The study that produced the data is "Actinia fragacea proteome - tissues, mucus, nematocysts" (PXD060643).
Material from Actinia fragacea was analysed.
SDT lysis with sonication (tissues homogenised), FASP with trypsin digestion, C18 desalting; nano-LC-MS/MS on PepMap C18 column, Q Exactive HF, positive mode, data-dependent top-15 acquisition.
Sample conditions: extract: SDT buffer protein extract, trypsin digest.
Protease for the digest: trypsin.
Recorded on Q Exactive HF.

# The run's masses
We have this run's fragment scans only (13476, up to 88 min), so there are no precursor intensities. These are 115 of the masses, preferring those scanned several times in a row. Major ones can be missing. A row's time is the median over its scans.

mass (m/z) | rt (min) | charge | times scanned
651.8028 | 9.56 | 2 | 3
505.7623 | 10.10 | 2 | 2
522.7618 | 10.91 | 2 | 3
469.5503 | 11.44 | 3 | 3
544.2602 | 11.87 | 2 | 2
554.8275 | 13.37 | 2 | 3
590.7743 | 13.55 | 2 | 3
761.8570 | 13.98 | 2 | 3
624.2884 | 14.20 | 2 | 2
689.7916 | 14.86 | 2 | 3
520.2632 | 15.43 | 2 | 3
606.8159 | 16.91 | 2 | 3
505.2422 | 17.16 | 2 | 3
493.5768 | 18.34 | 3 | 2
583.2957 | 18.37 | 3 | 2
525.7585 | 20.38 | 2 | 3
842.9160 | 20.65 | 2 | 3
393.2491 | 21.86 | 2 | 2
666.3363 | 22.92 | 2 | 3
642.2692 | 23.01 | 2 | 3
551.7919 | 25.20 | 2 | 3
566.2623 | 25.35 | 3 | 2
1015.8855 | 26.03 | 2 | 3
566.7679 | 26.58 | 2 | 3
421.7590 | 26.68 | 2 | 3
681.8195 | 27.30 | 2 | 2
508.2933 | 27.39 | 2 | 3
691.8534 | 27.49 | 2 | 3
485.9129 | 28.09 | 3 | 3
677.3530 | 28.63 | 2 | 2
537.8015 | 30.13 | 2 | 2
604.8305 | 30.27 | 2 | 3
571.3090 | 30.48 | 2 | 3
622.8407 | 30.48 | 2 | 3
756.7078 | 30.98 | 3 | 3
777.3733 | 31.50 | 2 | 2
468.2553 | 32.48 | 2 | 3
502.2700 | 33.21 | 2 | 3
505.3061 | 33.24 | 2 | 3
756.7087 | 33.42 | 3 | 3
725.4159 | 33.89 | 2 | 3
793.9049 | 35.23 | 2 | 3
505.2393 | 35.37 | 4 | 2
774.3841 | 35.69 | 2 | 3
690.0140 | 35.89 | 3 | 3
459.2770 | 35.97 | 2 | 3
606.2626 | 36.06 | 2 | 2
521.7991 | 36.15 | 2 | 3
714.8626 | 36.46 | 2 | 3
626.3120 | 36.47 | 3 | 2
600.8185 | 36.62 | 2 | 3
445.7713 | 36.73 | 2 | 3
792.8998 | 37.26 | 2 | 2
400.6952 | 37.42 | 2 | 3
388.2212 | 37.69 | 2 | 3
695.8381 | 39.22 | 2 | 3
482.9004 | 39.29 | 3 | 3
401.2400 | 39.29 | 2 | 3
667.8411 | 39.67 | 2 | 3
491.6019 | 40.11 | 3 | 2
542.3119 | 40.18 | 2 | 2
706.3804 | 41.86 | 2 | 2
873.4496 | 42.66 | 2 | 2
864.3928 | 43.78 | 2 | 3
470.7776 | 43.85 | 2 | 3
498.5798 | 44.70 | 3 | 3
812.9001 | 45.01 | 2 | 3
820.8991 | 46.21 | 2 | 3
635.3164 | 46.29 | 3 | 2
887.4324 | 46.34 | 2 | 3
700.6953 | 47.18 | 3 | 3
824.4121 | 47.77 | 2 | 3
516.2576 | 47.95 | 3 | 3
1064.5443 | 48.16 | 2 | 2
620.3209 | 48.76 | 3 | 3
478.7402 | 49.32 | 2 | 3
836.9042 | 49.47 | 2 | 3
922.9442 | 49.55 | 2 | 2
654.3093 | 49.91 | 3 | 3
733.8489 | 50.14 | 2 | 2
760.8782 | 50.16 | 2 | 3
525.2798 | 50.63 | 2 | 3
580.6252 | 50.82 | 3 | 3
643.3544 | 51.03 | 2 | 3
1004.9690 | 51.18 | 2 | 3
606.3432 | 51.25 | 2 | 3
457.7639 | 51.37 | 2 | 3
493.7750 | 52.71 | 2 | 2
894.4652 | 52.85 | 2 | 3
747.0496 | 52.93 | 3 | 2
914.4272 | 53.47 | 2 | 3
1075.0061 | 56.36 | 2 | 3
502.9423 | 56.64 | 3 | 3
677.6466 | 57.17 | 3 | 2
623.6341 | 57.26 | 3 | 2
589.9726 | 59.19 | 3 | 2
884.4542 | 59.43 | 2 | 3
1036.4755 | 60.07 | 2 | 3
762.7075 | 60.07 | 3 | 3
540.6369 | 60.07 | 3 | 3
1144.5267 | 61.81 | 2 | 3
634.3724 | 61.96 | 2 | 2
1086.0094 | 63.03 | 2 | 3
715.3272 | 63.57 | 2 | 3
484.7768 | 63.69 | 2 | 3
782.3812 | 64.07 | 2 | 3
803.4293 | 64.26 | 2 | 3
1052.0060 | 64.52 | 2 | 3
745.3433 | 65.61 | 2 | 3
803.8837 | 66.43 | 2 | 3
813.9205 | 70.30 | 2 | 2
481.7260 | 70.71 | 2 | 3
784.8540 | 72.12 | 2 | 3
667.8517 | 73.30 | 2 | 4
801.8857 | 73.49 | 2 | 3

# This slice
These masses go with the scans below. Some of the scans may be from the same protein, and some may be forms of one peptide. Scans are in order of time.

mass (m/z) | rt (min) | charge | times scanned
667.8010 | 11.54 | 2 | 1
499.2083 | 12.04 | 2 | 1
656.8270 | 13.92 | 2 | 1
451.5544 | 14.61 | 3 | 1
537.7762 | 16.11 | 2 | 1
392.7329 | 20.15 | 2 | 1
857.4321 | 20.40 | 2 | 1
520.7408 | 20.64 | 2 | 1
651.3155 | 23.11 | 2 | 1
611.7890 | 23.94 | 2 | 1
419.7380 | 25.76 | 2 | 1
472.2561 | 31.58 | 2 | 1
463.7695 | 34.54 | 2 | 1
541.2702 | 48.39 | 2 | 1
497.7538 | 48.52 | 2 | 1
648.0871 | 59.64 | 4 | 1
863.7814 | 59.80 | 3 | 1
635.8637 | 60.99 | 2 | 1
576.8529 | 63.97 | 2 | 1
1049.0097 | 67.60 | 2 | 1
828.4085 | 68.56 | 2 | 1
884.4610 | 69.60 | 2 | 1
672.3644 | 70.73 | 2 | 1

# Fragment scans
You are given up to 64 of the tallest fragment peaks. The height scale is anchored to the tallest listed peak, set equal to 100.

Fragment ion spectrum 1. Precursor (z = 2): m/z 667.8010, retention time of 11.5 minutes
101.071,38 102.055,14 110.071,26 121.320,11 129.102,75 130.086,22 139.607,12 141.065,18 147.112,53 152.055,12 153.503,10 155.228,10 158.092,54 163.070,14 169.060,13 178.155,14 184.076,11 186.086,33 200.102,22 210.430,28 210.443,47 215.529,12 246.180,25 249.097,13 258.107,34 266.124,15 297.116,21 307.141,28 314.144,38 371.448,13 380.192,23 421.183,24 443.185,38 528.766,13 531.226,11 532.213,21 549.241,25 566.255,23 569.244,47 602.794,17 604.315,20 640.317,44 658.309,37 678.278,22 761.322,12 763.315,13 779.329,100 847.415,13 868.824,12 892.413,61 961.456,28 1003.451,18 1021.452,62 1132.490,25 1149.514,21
Shortlist: {"NAQEITEQNC[Carbamidomethyl]K": "99%"}
From: Centrosomal protein of 164 kDa-like (LOC116293618, A0A6P8HMI9, Actinia tenebrosa)
Interpreted peaks: Imm-Q 101.071, Imm-E 102.055, y1-H2O 129.102, y1-NH3 130.086, y1 147.112, a2 158.092, b2-NH3 169.060, b2 186.086, internal-AQ 200.102, internal-QE 258.107, b3-NH3 297.116, y2 307.141, b3 314.144, y3 421.183, b4 443.185, y4-H2O 531.226, y4-NH3 532.213, y4 549.241, y9-H2O 2+ 566.255, y5 678.278, y6-H2O 761.322, y6 779.329, y7 892.413, y8-H2O 1003.451, y8 1021.452, y9-NH3 1132.490, y9 1149.514

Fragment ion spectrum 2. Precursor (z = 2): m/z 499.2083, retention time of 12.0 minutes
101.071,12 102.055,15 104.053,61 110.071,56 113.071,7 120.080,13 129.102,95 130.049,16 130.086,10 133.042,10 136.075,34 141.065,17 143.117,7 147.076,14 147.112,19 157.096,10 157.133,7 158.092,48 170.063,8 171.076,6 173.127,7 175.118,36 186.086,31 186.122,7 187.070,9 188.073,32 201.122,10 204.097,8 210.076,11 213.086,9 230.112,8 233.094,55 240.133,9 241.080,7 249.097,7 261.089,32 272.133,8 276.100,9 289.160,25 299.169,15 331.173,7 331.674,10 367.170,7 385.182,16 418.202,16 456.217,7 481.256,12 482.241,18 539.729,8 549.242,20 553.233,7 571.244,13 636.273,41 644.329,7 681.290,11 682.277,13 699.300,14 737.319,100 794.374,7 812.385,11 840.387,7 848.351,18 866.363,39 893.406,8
Shortlist: {"METSMENR": "99%"}
From: Centrosomal protein of 164 kDa-like (LOC116293618, A0A6P8HMI9, Actinia tenebrosa)
Interpreted peaks: Imm-E 102.055, Imm-M 104.053, y1-NH3 158.092, y1 175.118, a2 233.094, b2 261.089, y2-NH3 272.133, y2 289.160, y3 418.202, y4 549.242, y5 636.273, y6 737.319, y7-H2O 848.351, y7 866.363

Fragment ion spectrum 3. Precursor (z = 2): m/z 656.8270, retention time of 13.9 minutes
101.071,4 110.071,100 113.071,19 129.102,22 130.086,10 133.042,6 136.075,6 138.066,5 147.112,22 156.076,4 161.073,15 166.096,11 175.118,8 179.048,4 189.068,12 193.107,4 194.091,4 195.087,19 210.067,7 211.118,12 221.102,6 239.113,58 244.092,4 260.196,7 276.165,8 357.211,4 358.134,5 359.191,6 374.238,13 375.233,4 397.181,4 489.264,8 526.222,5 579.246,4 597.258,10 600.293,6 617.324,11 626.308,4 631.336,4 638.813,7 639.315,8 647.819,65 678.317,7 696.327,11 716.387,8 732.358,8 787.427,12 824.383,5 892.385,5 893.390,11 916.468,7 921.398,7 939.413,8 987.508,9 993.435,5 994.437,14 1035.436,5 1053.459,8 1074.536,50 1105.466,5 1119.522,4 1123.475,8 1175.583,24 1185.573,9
Shortlist: {"HTSAEAVQDNLK": "99%"}
From: peptidylprolyl isomerase (LOC116293357, A0A6P8HVF2, Actinia tenebrosa)
Interpreted peaks: Imm-Q 101.071, Imm-H 110.071, y1-H2O 129.102, y1-NH3 130.086, y1 147.112, a2 211.118, b2-H2O 221.102, b2 239.113, internal-QD 244.092, y2 260.196, y3-NH3 357.211, internal-QDN 358.134, y3 374.238, b4 397.181, y4 489.264, b5 526.222, b6-H2O 579.246, b6 597.258, y5-NH3 600.293, y5 617.324, prec-H2O 2+ 647.819, b7-H2O 678.317, b7 696.327, y6 716.387, y7 787.427, b8 824.383, y8 916.468, b9-H2O 921.398, b9 939.413, y9 987.508, b10-H2O 1035.436, b10 1053.459, y10 1074.536, y11 1175.583

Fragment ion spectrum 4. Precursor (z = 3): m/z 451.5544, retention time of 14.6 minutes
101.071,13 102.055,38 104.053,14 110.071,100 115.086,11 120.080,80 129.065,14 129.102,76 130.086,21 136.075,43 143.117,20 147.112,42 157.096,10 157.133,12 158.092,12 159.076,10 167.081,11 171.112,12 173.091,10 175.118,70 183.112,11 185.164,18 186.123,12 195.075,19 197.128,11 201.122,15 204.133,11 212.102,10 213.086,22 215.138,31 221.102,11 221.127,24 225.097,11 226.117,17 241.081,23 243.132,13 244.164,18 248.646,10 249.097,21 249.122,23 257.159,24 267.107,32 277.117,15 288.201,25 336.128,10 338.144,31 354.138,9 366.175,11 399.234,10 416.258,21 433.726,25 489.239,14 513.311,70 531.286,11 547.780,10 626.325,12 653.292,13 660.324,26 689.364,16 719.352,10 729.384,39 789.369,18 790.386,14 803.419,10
Shortlist: {"EEVEHSEPQIR": "99%"}
From: Microtubule-actin cross-linking factor 1-like (LOC116304392, A0A6P8IUX8, Actinia tenebrosa)
Interpreted peaks: Imm-Q 101.071, a1 102.055, Imm-H 110.071, y1-NH3 158.092, y1 175.118, b2-H2O 241.081, y4-NH3 2+ 248.646, y4 2+ 257.159, y2 288.201, internal-EHS-H2O 336.128, internal-EHS 354.138, internal-VEH 366.175, y3-NH3 399.234, y3 416.258, y7 2+ 433.726, y8-H2O 2+ 489.239, y4 513.311, y9 2+ 547.780, y6 729.384

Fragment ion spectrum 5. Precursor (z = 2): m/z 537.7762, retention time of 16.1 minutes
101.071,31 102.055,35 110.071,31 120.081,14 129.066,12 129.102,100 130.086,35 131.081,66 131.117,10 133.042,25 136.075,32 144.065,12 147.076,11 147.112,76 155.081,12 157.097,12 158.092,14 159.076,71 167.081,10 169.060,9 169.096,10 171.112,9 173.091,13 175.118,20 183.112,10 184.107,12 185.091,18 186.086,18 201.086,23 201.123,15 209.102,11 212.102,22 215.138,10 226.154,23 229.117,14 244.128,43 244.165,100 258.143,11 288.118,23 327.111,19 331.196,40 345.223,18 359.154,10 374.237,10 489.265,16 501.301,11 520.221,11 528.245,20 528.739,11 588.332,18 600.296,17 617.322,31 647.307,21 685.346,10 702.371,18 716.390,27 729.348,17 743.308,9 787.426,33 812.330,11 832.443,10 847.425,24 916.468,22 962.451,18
Against scan 3, the neutral mass is about 238.10 Da lighter. Recurring here: that scan's y1, y3, y4, y5, y6, y7 and y8. Moved by the same mass: scan 3's b4 to 159.076 (b2 here), b5 to 288.118 (b3 here), b6 to 359.154 (b4 here).
Shortlist: {"SAEAVQDNLK": "99%"}
From: peptidylprolyl isomerase (LOC116293357, A0A6P8HVF2, Actinia tenebrosa)
Interpreted peaks: Imm-Q 101.071, Imm-E 102.055, y1-H2O 129.102, y1-NH3 130.086, a2 131.081, y1 147.112, b2 159.076, b3 288.118, b4 359.154, y3 374.237, y4 489.265, y5-NH3 600.296, y5 617.322, y6 716.390, y7 787.426, y8 916.468

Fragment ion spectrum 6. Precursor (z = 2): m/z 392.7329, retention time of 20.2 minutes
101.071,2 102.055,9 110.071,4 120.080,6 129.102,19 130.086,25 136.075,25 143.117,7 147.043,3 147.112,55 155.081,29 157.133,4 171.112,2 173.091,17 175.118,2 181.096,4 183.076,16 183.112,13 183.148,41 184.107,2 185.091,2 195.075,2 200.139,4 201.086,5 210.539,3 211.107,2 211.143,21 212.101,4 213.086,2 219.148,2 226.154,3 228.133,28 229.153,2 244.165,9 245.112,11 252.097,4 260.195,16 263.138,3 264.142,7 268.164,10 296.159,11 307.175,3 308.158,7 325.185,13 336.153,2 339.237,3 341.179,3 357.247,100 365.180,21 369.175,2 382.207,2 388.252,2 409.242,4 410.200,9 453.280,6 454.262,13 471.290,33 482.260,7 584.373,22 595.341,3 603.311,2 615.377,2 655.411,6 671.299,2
Shortlist: {"EALNPIK": "99%"}
From: Inorganic pyrophosphatase (LOC116288228, A0A6P8HE66, Actinia tenebrosa)
Interpreted peaks: a1 102.055, y1-H2O 129.102, y1-NH3 130.086, y1 147.112, a2 173.091, b2-H2O 183.076, internal-PI-CO 183.148, internal-NP-CO 184.107, internal-LN-CO 200.139, b2 201.086, internal-PI 211.143, internal-NP 212.101, internal-LN 228.133, y2 260.195, b3-H2O 296.159, internal-LNP 325.185, y3-H2O 339.237, y3 357.247, b4-H2O 410.200, y4-H2O 453.280, y4-NH3 454.262, y4 471.290, y5 584.373, y6 655.411

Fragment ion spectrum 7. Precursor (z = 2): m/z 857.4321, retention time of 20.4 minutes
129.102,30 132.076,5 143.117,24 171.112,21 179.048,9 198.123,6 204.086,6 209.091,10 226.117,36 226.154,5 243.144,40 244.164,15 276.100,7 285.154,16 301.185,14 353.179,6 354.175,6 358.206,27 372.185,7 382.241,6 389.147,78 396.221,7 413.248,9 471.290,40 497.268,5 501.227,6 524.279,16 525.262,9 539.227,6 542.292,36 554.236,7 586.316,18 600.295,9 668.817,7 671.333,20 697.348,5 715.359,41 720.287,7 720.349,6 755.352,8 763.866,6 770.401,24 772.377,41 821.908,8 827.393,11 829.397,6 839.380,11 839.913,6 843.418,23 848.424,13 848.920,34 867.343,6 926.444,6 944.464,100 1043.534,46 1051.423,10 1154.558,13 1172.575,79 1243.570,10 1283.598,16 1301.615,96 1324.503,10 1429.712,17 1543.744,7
Shortlist: {"AVNKEEVTQEDLGGPK": "99%"}
From: Propionyl-CoA carboxylase beta chain, mitochondrial (LOC116286817, A0A6P8H929, Actinia tenebrosa)
Interpreted peaks: y1-H2O 129.102, a2 143.117, b2 171.112, y2-H2O 226.154, internal-NK 243.144, y2 244.164, b3 285.154, y3 301.185, internal-NKE-H2O 354.175, y4 358.206, internal-NKE 372.185, b4-NH3 396.221, b4 413.248, y5 471.290, internal-NKEE 501.227, b5-H2O 524.279, b5-NH3 525.262, b5 542.292, y6 586.316, b6 671.333, y7-H2O 697.348, y7 715.359, y14-NH3 2+ 763.866, b7 770.401, y14 2+ 772.377, y15 2+ 821.908, y8 843.418, prec-H2O 2+ 848.424, prec-NH3 2+ 848.920, y9-H2O 926.444, y9 944.464, y10 1043.534, y11-H2O 1154.558, y11 1172.575, b11 1243.570, y12-H2O 1283.598, y12 1301.615, y13 1429.712, y14 1543.744

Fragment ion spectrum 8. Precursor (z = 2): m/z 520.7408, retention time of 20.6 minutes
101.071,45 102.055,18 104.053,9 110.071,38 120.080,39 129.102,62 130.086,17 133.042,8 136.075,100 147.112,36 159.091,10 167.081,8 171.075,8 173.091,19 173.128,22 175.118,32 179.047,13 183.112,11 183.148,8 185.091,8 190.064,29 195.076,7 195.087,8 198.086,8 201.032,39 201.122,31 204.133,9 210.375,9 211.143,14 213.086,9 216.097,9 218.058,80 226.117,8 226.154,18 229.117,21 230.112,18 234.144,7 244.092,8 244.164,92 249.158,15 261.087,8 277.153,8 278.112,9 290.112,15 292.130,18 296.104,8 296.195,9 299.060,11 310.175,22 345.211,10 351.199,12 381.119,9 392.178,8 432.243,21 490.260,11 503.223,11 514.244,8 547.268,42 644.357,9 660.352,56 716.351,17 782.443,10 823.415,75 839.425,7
Shortlist: {"GC[Carbamidomethyl]YLDSTPK": "99%"}
From: Uncharacterized protein LOC116302554 (LOC116302554, A0A6P8IME2, Actinia tenebrosa)
Interpreted peaks: y1-H2O 129.102, y1-NH3 130.086, Imm-C(cam) 133.042, Imm-Y 136.075, y1 147.112, a2 190.064, internal-LD-CO 201.122, b2 218.058, y2-H2O 226.154, internal-LD 229.117, y2 244.164, internal-YL-CO 249.158, internal-YL 277.153, y3 345.211, b3 381.119, internal-YLD 392.178, y4 432.243, y5 547.268, y6 660.352, y7 823.415

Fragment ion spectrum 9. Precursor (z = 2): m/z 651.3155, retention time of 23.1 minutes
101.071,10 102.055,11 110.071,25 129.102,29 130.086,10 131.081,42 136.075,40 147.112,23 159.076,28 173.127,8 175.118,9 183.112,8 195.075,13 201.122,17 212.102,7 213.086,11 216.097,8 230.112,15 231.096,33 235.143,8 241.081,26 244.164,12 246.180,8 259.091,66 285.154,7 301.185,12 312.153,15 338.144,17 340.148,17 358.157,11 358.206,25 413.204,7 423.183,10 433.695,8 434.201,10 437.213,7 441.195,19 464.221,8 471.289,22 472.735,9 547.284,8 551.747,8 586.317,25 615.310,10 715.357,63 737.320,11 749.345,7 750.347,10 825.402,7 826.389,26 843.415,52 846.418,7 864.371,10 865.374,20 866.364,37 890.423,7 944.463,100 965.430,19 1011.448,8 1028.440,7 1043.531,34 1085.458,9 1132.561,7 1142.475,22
Compared with scan 7, the neutral mass is about 412.23 Da lighter. Shared peaks include that scan's y3, y4, y5, y6, y7, y8, y9 and y10.
Shortlist: {"EEVTQEDLGGPK": "99%"}
From: Propionyl-CoA carboxylase beta chain, mitochondrial (LOC116286817, A0A6P8H929, Actinia tenebrosa)
Interpreted peaks: Imm-Q 101.071, a1 102.055, y1-H2O 129.102, y1-NH3 130.086, y1 147.112, internal-VT-CO 173.127, internal-VT-H2O 183.112, internal-VT 201.122, internal-GGP 212.102, internal-TQ 230.112, a2 231.096, b2-H2O 241.081, y2 244.164, b2 259.091, y3 301.185, b3-H2O 340.148, b3 358.157, y4 358.206, y8-H2O 2+ 413.204, b4-H2O 441.195, y9-NH3 2+ 464.221, y5 471.289, y9 2+ 472.735, y6 586.317, y7 715.357, y8-H2O 825.402, y8-NH3 826.389, y8 843.415, y9 944.463, y10 1043.531

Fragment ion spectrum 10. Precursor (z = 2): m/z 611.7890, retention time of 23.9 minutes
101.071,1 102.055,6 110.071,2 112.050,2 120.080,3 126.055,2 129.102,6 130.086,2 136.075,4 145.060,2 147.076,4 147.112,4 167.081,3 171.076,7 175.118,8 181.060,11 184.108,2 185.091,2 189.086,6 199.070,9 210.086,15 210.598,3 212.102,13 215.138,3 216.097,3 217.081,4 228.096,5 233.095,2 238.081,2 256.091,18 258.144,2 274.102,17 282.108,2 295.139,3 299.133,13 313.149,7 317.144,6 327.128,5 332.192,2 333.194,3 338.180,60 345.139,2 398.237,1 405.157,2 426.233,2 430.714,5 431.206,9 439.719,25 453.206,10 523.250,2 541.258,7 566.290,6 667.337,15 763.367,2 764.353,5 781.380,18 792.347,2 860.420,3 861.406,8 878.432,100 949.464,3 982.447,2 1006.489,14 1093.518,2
Shortlist: {"ESGAPNTLDYR": "99%"}
From: Inorganic pyrophosphatase (LOC116288228, A0A6P8HE66, Actinia tenebrosa)
Interpreted peaks: a1 102.055, Imm-Y 136.075, internal-SG 145.060, y1 175.118, internal-PN-CO 184.108, a2 189.086, b2-H2O 199.070, internal-PN 212.102, internal-TL 215.138, internal-NT 216.097, b2 217.081, b3-H2O 256.091, b3 274.102, internal-PNT-H2O 295.139, internal-PNT 313.149, a4 317.144, b4-H2O 327.128, y2 338.180, b4 345.139, internal-PNTL 426.233, y7-H2O 2+ 430.714, y7-NH3 2+ 431.206, y7 2+ 439.719, y3 453.206, internal-PNTLD 541.258, y4 566.290, y5 667.337, y6-H2O 763.367, y6-NH3 764.353, y6 781.380, y7-H2O 860.420, y7-NH3 861.406, y7 878.432, y8 949.464, y9 1006.489, y10 1093.518

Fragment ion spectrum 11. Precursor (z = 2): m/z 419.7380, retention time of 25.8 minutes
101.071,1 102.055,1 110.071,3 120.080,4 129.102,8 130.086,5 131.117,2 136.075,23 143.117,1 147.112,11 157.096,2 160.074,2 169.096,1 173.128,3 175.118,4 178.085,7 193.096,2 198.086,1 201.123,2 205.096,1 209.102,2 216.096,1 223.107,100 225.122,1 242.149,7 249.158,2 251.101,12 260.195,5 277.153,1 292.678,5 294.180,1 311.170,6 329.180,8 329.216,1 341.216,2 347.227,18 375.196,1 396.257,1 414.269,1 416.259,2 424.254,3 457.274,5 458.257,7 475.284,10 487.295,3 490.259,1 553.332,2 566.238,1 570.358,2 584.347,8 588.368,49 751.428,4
Shortlist: {"SYLQSLK": "99%"}
From: Centrosomal protein of 164 kDa-like (LOC116293618, A0A6P8HMI9, Actinia tenebrosa)
Interpreted peaks: Imm-Q 101.071, y1-H2O 129.102, y1-NH3 130.086, Imm-Y 136.075, y1 147.112, internal-SL-CO 173.128, internal-QS-H2O 198.086, internal-SL 201.123, internal-QS 216.096, a2 223.107, internal-LQ 242.149, internal-YL-CO 249.158, b2 251.101, y2 260.195, internal-YL 277.153, internal-LQS-H2O 311.170, internal-LQS 329.180, y3-H2O 329.216, y3 347.227, y4-H2O 457.274, y4-NH3 458.257, y4 475.284, y5-H2O 570.358, y5 588.368, y6 751.428

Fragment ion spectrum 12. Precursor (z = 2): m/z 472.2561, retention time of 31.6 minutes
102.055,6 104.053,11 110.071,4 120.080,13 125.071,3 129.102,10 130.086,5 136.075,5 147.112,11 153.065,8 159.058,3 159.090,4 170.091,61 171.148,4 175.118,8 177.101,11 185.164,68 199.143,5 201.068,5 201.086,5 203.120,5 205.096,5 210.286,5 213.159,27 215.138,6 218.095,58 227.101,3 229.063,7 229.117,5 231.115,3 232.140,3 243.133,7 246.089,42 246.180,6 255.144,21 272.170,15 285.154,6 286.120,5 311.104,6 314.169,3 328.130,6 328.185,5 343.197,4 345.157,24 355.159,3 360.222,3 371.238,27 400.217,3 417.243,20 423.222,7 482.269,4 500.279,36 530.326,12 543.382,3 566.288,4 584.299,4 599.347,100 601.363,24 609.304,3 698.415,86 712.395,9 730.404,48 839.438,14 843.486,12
Shortlist: {"NMVVEVPR": "99%"}
From: Inorganic pyrophosphatase (LOC116288228, A0A6P8HE66, Actinia tenebrosa)
Interpreted peaks: Imm-E 102.055, Imm-M 104.053, internal-VV-CO 171.148, y1 175.118, internal-VV 199.143, internal-MV-CO 203.120, a2 218.095, b2-NH3 229.063, internal-VE 229.117, internal-MV 231.115, b2 246.089, y2-NH3 255.144, y2 272.170, b3-NH3 328.130, internal-VVE 328.185, b3 345.157, y3 371.238, y4-H2O 482.269, y4 500.279, y5 599.347, y6 698.415

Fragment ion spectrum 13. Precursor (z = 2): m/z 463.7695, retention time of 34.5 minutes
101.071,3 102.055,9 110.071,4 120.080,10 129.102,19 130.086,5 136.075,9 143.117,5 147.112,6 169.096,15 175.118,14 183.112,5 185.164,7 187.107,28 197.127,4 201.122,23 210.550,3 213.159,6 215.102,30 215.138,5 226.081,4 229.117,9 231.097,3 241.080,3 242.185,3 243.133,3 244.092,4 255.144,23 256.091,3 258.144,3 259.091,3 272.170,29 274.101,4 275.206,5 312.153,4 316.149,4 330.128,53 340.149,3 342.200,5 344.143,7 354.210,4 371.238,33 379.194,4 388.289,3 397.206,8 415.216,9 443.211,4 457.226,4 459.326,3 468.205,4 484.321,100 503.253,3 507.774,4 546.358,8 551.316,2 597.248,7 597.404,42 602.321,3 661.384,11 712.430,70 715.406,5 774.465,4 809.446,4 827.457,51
Shortlist: {"VDDIIVPR": "99%"}
From: Propionyl-CoA carboxylase beta chain, mitochondrial (LOC116286817, A0A6P8H929, Actinia tenebrosa)
Interpreted peaks: y1 175.118, internal-IV-CO 185.164, a2 187.107, internal-VP 197.127, internal-DI-CO 201.122, internal-IV 213.159, b2 215.102, internal-DI 229.117, y2-NH3 255.144, y2 272.170, b3 330.128, internal-DII 342.200, internal-DDI 344.143, y3-NH3 354.210, y3 371.238, a4 415.216, b4 443.211, internal-DDII 457.226, y4 484.321, y5 597.404, y6 712.430, y7-H2O 809.446, y7 827.457

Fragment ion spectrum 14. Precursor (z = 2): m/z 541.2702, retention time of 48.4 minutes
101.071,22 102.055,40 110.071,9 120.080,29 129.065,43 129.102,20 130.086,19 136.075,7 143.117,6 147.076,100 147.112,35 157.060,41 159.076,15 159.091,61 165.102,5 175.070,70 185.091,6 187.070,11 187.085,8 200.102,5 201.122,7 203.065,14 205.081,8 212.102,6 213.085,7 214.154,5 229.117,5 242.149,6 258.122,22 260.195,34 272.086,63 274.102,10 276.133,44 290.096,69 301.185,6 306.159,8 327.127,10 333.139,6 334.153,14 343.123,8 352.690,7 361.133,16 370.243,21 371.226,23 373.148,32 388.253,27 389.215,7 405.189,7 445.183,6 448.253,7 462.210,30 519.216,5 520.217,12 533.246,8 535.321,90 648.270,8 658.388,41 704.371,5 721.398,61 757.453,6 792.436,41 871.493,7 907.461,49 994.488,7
Shortlist: {"SSDAWFQIK": "99%"}
From: Delta(3,5)-Delta(2,4)-dienoyl-CoA isomerase, mitochondrial (LOC116297115, A0A6P8I096, Actinia tenebrosa)
Interpreted peaks: Imm-Q 101.071, Imm-F 120.080, y1-H2O 129.102, y1-NH3 130.086, a2 147.076, y1 147.112, b2-H2O 157.060, internal-DA-CO 159.076, Imm-W 159.091, b2 175.070, internal-DA 187.070, internal-SD 203.065, internal-QI-CO 214.154, internal-QI 242.149, internal-AW 258.122, y2 260.195, b3-H2O 272.086, internal-SDA 274.102, internal-FQ 276.133, b3 290.096, internal-WF-CO 306.159, a4 333.139, internal-WF 334.153, b4-H2O 343.123, y5-NH3 2+ 352.690, b4 361.133, y3-H2O 370.243, y3-NH3 371.226, internal-DAW 373.148, y3 388.253, internal-FQI 389.215, internal-AWF 405.189, internal-WFQ 462.210, internal-DAWF 520.217, internal-AWFQ 533.246, y4 535.321, y5-NH3 704.371, y5 721.398, y6 792.436, y7 907.461, y8 994.488

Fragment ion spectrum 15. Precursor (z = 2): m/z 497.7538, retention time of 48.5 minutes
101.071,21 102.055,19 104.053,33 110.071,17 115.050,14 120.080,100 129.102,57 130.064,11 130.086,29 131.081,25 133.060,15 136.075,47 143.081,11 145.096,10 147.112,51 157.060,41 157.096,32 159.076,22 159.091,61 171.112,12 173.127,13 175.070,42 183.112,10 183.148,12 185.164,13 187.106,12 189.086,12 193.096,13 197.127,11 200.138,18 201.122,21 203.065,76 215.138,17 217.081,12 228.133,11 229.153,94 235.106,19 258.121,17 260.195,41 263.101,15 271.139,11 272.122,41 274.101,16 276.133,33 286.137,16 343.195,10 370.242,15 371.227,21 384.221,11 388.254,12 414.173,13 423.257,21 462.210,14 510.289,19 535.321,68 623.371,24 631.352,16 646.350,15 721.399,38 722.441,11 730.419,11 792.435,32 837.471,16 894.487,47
Against scan 14, this peptide measures about 87.03 Da lighter. The peaks in common include scan 14's y1, y2, y3, y4, y5 and y6. Shifted by that mass: scan 14's b3 to 203.065 (b2 here), b4 to 274.101 (b3 here).
Shortlist: {"SDAWFQIK": "99%"}
From: Delta(3,5)-Delta(2,4)-dienoyl-CoA isomerase, mitochondrial (LOC116297115, A0A6P8I096, Actinia tenebrosa)
Interpreted peaks: Imm-Q 101.071, Imm-F 120.080, y1-H2O 129.102, y1-NH3 130.086, y1 147.112, Imm-W 159.091, a2 175.070, b2 203.065, y2 260.195, b3 274.101, y3-H2O 370.242, y3-NH3 371.227, y3 388.254, internal-WFQ 462.210, y4 535.321, y5 721.399, y6 792.435

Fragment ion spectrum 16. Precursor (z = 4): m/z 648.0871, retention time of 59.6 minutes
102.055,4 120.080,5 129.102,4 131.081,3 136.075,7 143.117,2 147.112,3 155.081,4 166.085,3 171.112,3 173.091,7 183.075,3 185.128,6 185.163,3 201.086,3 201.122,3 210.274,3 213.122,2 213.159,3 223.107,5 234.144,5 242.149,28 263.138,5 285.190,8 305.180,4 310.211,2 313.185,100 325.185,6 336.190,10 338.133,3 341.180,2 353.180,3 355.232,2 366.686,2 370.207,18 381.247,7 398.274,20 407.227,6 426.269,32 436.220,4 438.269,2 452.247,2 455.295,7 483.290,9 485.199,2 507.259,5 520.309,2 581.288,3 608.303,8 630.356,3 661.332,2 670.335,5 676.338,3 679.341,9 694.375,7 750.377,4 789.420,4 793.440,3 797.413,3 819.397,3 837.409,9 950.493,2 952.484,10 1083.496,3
Shortlist: {"EAGLVSHIYPDKESLISAATAMASK": "90%"}
From: Delta(3,5)-Delta(2,4)-dienoyl-CoA isomerase, mitochondrial (LOC116297115, A0A6P8I096, Actinia tenebrosa)
Interpreted peaks: a1 102.055, y1-H2O 129.102, Imm-Y 136.075, y1 147.112, a2 173.091, b2-H2O 183.075, b2 201.086, y2 234.144, internal-AGL 242.149, y3 305.180, internal-PDK 341.180, b4-H2O 353.180, y8-H2O 2+ 366.686, y4 436.220, b5-H2O 452.247, y5 507.259, y6 608.303, y7-H2O 661.332, internal-PDKESL 670.335, b7-H2O 676.338, y7 679.341, y8 750.377, b8-H2O 789.420, y9-H2O 819.397, y9 837.409, y10 950.493, b9-H2O 952.484

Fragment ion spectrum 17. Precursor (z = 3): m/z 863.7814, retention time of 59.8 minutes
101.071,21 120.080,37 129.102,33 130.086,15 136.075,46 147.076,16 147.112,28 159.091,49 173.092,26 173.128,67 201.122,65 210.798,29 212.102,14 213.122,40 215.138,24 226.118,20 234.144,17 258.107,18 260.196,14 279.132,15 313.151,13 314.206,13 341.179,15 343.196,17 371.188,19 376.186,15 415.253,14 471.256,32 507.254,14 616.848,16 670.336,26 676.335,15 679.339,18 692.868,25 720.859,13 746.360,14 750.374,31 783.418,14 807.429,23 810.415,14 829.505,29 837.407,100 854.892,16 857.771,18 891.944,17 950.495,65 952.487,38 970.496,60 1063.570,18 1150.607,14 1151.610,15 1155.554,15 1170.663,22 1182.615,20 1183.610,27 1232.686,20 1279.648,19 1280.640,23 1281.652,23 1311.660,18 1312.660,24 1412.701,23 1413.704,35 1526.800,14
Same neutral mass as scan 16, in a different charge state and at about the same time. Shared peaks include scan 16's y1, y2, y5, y7, y8, y9 and y10.
Shortlist: {"EAGLVSHIYPDKESLISAATAMASK": "99%"}
From: Delta(3,5)-Delta(2,4)-dienoyl-CoA isomerase, mitochondrial (LOC116297115, A0A6P8I096, Actinia tenebrosa)
Interpreted peaks: y1-H2O 129.102, y1-NH3 130.086, Imm-Y 136.075, y1 147.112, a2 173.092, y2 234.144, b3 258.107, internal-SLI 314.206, internal-PDK 341.179, a4 343.196, b4 371.188, y5 507.254, internal-PDKESL 670.336, b7-H2O 676.335, y7 679.339, y8 750.374, b8 807.429, y16 2+ 810.415, y9 837.407, prec-H2O 3+ 857.771, y17 2+ 891.944, y10 950.495, b9-H2O 952.487, b9 970.496, y11 1063.570, y12 1150.607, y12 iso1 1151.610, y13 1279.648

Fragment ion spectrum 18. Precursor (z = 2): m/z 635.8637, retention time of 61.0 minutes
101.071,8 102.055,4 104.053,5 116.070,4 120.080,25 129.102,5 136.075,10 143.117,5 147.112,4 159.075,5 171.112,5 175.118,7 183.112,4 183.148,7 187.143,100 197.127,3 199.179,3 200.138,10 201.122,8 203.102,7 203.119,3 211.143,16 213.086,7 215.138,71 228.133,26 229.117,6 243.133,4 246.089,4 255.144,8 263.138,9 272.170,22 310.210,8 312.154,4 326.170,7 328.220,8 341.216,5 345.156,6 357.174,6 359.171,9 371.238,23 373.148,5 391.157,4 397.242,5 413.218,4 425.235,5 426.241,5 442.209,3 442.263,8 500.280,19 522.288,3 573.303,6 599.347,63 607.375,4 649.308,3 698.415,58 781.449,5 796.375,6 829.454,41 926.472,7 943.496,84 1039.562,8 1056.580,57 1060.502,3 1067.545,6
Compared with scan 12, this peptide measures about 327.22 Da heavier. Recurring here: scan 12's y1, y2, y3, y4, y5 and y6. Moved by the same mass: scan 12's b2 to 573.303 (b5 here).
Shortlist: {"TLLNMVVEVPR": "99%"}
From: Inorganic pyrophosphatase (LOC116288228, A0A6P8HE66, Actinia tenebrosa)
Interpreted peaks: Imm-E 102.055, Imm-M 104.053, y1 175.118, a2 187.143, b2-H2O 197.127, internal-LN-CO 200.138, internal-VE-CO 201.122, b2 215.138, internal-LN 228.133, internal-VE 229.117, internal-NM 246.089, y2-NH3 255.144, y2 272.170, b3-H2O 310.210, internal-EVP 326.170, b3 328.220, internal-LLN 341.216, internal-NMV 345.156, internal-LNM 359.171, y3 371.238, b4-NH3 425.235, b4 442.263, y4 500.280, b5 573.303, y5 599.347, y6 698.415, y7 829.454, y8-NH3 926.472, y8 943.496, y9-NH3 1039.562, y9 1056.580

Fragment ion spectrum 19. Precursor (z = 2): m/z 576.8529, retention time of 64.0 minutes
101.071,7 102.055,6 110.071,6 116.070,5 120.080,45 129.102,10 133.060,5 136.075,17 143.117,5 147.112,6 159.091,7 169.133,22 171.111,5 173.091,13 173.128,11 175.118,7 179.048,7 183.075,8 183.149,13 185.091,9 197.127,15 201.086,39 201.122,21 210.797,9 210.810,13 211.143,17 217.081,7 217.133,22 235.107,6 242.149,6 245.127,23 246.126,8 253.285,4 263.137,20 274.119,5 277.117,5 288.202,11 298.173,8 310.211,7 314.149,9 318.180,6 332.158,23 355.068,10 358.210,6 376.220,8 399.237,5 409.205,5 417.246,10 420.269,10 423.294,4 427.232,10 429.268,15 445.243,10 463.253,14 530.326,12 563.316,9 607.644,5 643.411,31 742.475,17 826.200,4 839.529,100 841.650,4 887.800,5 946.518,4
Shortlist: {"EAIPVLLEIR": "99%"}
From: N-acylethanolamine-hydrolyzing acid amidase (LOC116296810, A0A6P8I7U0, Actinia tenebrosa)
Interpreted peaks: a1 102.055, a2 173.091, y1 175.118, b2-H2O 183.075, b2 201.086, y2 288.202, internal-IPV 310.211, y3-H2O 399.237, y3 417.246, y7 2+ 420.269, internal-IPVL 423.294, y4 530.326, y5 643.411, y6 742.475, y7 839.529

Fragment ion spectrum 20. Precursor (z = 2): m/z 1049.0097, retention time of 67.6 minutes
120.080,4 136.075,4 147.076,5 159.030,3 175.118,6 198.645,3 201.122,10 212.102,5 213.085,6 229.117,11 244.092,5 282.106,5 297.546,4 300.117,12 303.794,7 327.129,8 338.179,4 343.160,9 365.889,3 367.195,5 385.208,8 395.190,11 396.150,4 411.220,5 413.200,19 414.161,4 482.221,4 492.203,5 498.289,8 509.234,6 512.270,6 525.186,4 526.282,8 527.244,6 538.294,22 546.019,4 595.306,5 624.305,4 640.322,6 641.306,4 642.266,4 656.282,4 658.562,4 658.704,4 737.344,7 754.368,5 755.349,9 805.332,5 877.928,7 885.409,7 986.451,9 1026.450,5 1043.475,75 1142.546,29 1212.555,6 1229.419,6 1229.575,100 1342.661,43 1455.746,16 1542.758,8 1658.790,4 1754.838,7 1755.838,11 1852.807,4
Shortlist: {"VENPDSLISVGTMTDSLYR": "99%"}
From: Stress response protein nst1-like (LOC116306919, A0A6P8J0C4, Actinia tenebrosa)
Interpreted peaks: Imm-Y 136.075, y1 175.118, a2 201.122, internal-NP 212.102, internal-PD 213.085, b2 229.117, internal-EN 244.092, internal-PDS-H2O 282.106, internal-PDS 300.117, internal-NPD 327.129, y2 338.179, b3 343.160, internal-PDSL 413.200, internal-NPDS 414.161, internal-PDSLI 526.282, y4 538.294, b6 642.266, b7-H2O 737.344, y6 754.368, b7 755.349, y16 2+ 877.928, y7 885.409, y8 986.451, y9-NH3 1026.450, y9 1043.475, y10 1142.546, y11-NH3 1212.555, y11 1229.575, y12 1342.661, y13 1455.746, y14 1542.758, y16 1754.838, y16 iso1 1755.838

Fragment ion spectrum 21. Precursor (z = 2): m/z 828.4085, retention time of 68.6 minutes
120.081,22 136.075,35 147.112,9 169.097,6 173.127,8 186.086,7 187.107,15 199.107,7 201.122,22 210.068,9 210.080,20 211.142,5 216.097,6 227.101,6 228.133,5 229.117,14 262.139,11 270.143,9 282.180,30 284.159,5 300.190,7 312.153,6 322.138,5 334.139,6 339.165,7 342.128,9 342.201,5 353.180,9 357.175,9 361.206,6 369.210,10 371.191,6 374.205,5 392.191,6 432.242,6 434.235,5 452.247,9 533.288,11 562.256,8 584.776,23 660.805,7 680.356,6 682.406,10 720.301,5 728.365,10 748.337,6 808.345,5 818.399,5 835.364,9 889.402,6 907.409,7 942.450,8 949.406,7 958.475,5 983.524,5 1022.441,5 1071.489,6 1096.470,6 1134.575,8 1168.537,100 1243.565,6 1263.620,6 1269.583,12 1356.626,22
Shortlist: {"VSLSTPEDFFTAVDK": "99%"}
From: alpha-mannosidase (LOC116306334, A0A6P8J3R6, Actinia tenebrosa)
Interpreted peaks: Imm-F 120.081, y1 147.112, b2-H2O 169.097, internal-SL-CO 173.127, b2 187.107, internal-TP 199.107, internal-SL 201.122, internal-PE 227.101, y2 262.139, b3-H2O 282.180, b3 300.190, internal-PED 342.128, y3 361.206, b4-H2O 369.210, y4 432.242, y5 533.288, y10 2+ 584.776, y6 680.356, y8 942.450, y9 1071.489, y10 1168.537, y11 1269.583, y12 1356.626
Probable co-eluting peptide: MAQEQEEGSVLDAFNSWDQSGR [z=3] - y5 562.256, y6 748.337, y7 835.364, y8 949.406, y9 1096.470

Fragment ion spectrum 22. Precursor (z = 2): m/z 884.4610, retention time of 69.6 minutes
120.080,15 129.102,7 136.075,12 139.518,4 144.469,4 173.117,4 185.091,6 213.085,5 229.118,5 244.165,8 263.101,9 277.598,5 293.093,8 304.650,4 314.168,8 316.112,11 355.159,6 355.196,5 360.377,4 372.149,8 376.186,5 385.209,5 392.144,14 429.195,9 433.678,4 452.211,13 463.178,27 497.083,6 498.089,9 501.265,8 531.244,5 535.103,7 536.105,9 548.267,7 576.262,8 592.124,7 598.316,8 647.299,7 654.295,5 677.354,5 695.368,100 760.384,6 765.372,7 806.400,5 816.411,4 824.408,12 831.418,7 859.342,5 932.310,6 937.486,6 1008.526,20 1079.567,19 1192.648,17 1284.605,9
Shortlist: {"FDEAILAALEPPEQPK": "99%"}
From: Cdc42 homolog (LOC116303859, A0A6P8IQH7, Actinia tenebrosa)
Interpreted peaks: Imm-F 120.080, y1-H2O 129.102, y2 244.165, b2 263.101, internal-EAI 314.168, internal-DEA 316.112, internal-PEQ 355.159, y3-NH3 355.196, internal-AALE 385.209, b3 392.144, internal-DEAI 429.195, internal-PPEQ 452.211, b4 463.178, y4 501.265, a5 548.267, b5 576.262, y5 598.316, y6-H2O 677.354, y6 695.368, b7 760.384, y7-H2O 806.400, y7 824.408, b8 831.418, y8 937.486, y9 1008.526, y10 1079.567, y11 1192.648

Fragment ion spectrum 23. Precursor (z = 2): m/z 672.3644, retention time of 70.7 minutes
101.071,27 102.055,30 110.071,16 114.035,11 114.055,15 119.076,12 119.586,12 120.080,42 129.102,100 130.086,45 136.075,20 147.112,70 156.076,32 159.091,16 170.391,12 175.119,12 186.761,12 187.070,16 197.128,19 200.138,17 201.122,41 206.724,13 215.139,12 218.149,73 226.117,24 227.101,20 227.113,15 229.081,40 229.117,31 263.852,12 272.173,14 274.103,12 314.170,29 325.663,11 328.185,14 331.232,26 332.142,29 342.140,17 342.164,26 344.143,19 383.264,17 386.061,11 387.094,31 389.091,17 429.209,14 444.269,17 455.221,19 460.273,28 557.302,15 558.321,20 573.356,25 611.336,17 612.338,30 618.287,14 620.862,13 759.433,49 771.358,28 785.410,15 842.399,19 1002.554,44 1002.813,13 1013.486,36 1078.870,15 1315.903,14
Shortlist: {"[Acetyl]-ADIDKWIEIAK": "99%"}
From: Serine/threonine-protein phosphatase (LOC116289723, A0A6P8HAA7, Actinia tenebrosa)
Interpreted peaks: Imm-E 102.055, b1 114.055, y1-H2O 129.102, y1-NH3 130.086, y1 147.112, Imm-W 159.091, y2-H2O 200.138, y2-NH3 201.122, y2 218.149, b2 229.081, internal-DI 229.117, a3 314.170, y3 331.232, b3 342.164, internal-DID 344.143, internal-WIE 429.209, y7 2+ 444.269, y4 460.273, internal-KWIE 557.302, y9 2+ 558.321, y5 573.356, y6 759.433, b6 771.358, y8 1002.554, b8 1013.486

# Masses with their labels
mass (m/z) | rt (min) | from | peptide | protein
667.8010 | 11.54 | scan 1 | NAQEITEQNC[Carbamidomethyl]K | Centrosomal protein of 164 kDa-like (A0A6P8HMI9)
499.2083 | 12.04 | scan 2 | METSMENR | Centrosomal protein of 164 kDa-like (A0A6P8HMI9)
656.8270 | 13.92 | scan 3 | HTSAEAVQDNLK | peptidylprolyl isomerase (A0A6P8HVF2)
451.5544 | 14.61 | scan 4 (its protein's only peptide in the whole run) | EEVEHSEPQIR | Microtubule-actin cross-linking factor 1-like (A0A6P8IUX8) (rests on one peptide)
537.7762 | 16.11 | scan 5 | SAEAVQDNLK | peptidylprolyl isomerase (A0A6P8HVF2)
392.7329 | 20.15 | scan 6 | EALNPIK | Inorganic pyrophosphatase (A0A6P8HE66)
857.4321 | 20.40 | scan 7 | AVNKEEVTQEDLGGPK | Propionyl-CoA carboxylase beta chain, mitochondrial (A0A6P8H929)
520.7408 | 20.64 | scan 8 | GC[Carbamidomethyl]YLDSTPK | Uncharacterized protein LOC116302554 (A0A6P8IME2)
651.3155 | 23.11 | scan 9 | EEVTQEDLGGPK | Propionyl-CoA carboxylase beta chain, mitochondrial (A0A6P8H929)
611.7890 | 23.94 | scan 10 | ESGAPNTLDYR | Inorganic pyrophosphatase (A0A6P8HE66)
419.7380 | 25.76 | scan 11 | SYLQSLK | Centrosomal protein of 164 kDa-like (A0A6P8HMI9)
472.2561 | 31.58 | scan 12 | NMVVEVPR | Inorganic pyrophosphatase (A0A6P8HE66)
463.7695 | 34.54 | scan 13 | VDDIIVPR | Propionyl-CoA carboxylase beta chain, mitochondrial (A0A6P8H929)
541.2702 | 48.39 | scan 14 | SSDAWFQIK | Delta(3,5)-Delta(2,4)-dienoyl-CoA isomerase, mitochondrial (A0A6P8I096)
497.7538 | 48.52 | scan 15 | SDAWFQIK | Delta(3,5)-Delta(2,4)-dienoyl-CoA isomerase, mitochondrial (A0A6P8I096)
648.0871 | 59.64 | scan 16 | EAGLVSHIYPDKESLISAATAMASK | Delta(3,5)-Delta(2,4)-dienoyl-CoA isomerase, mitochondrial (A0A6P8I096)
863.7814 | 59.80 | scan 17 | EAGLVSHIYPDKESLISAATAMASK | Delta(3,5)-Delta(2,4)-dienoyl-CoA isomerase, mitochondrial (A0A6P8I096)
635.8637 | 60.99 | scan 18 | TLLNMVVEVPR | Inorganic pyrophosphatase (A0A6P8HE66)
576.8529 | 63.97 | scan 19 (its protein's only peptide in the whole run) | EAIPVLLEIR | N-acylethanolamine-hydrolyzing acid amidase (A0A6P8I7U0) (rests on one peptide)
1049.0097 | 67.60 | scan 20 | VENPDSLISVGTMTDSLYR | Stress response protein nst1-like (A0A6P8J0C4)
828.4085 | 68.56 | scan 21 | VSLSTPEDFFTAVDK | alpha-mannosidase (A0A6P8J3R6)
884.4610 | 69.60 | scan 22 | FDEAILAALEPPEQPK | Cdc42 homolog (A0A6P8IQH7)
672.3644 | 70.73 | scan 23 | [Acetyl]-ADIDKWIEIAK | Serine/threonine-protein phosphatase (A0A6P8HAA7)

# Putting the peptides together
- Scans 1, 2 and 11: 3 peptides of Centrosomal protein of 164 kDa-like (LOC116293618, A0A6P8HMI9, Actinia tenebrosa). These scans cover residues 181-191, 201-208 and 210-216 of its 294 residues.
- Scans 3 and 5: 2 peptides of peptidylprolyl isomerase (LOC116293357, A0A6P8HVF2, Actinia tenebrosa). These scans cover residues 18-29 of its 585 residues.
- Scans 6, 10, 12 and 18: 4 peptides of Inorganic pyrophosphatase (LOC116288228, A0A6P8HE66, Actinia tenebrosa). These scans cover residues 45-55, 80-90 and 102-108 of its 327 residues.
- Scans 7, 9 and 13: 3 peptides of Propionyl-CoA carboxylase beta chain, mitochondrial (LOC116286817, A0A6P8H929, Actinia tenebrosa). These scans cover residues 241-256 and 449-456 of its 486 residues.
- Scans 14, 15, 16 and 17: 3 peptides of Delta(3,5)-Delta(2,4)-dienoyl-CoA isomerase, mitochondrial (LOC116297115, A0A6P8I096, Actinia tenebrosa). These scans cover residues 185-193 and 236-260 of its 322 residues.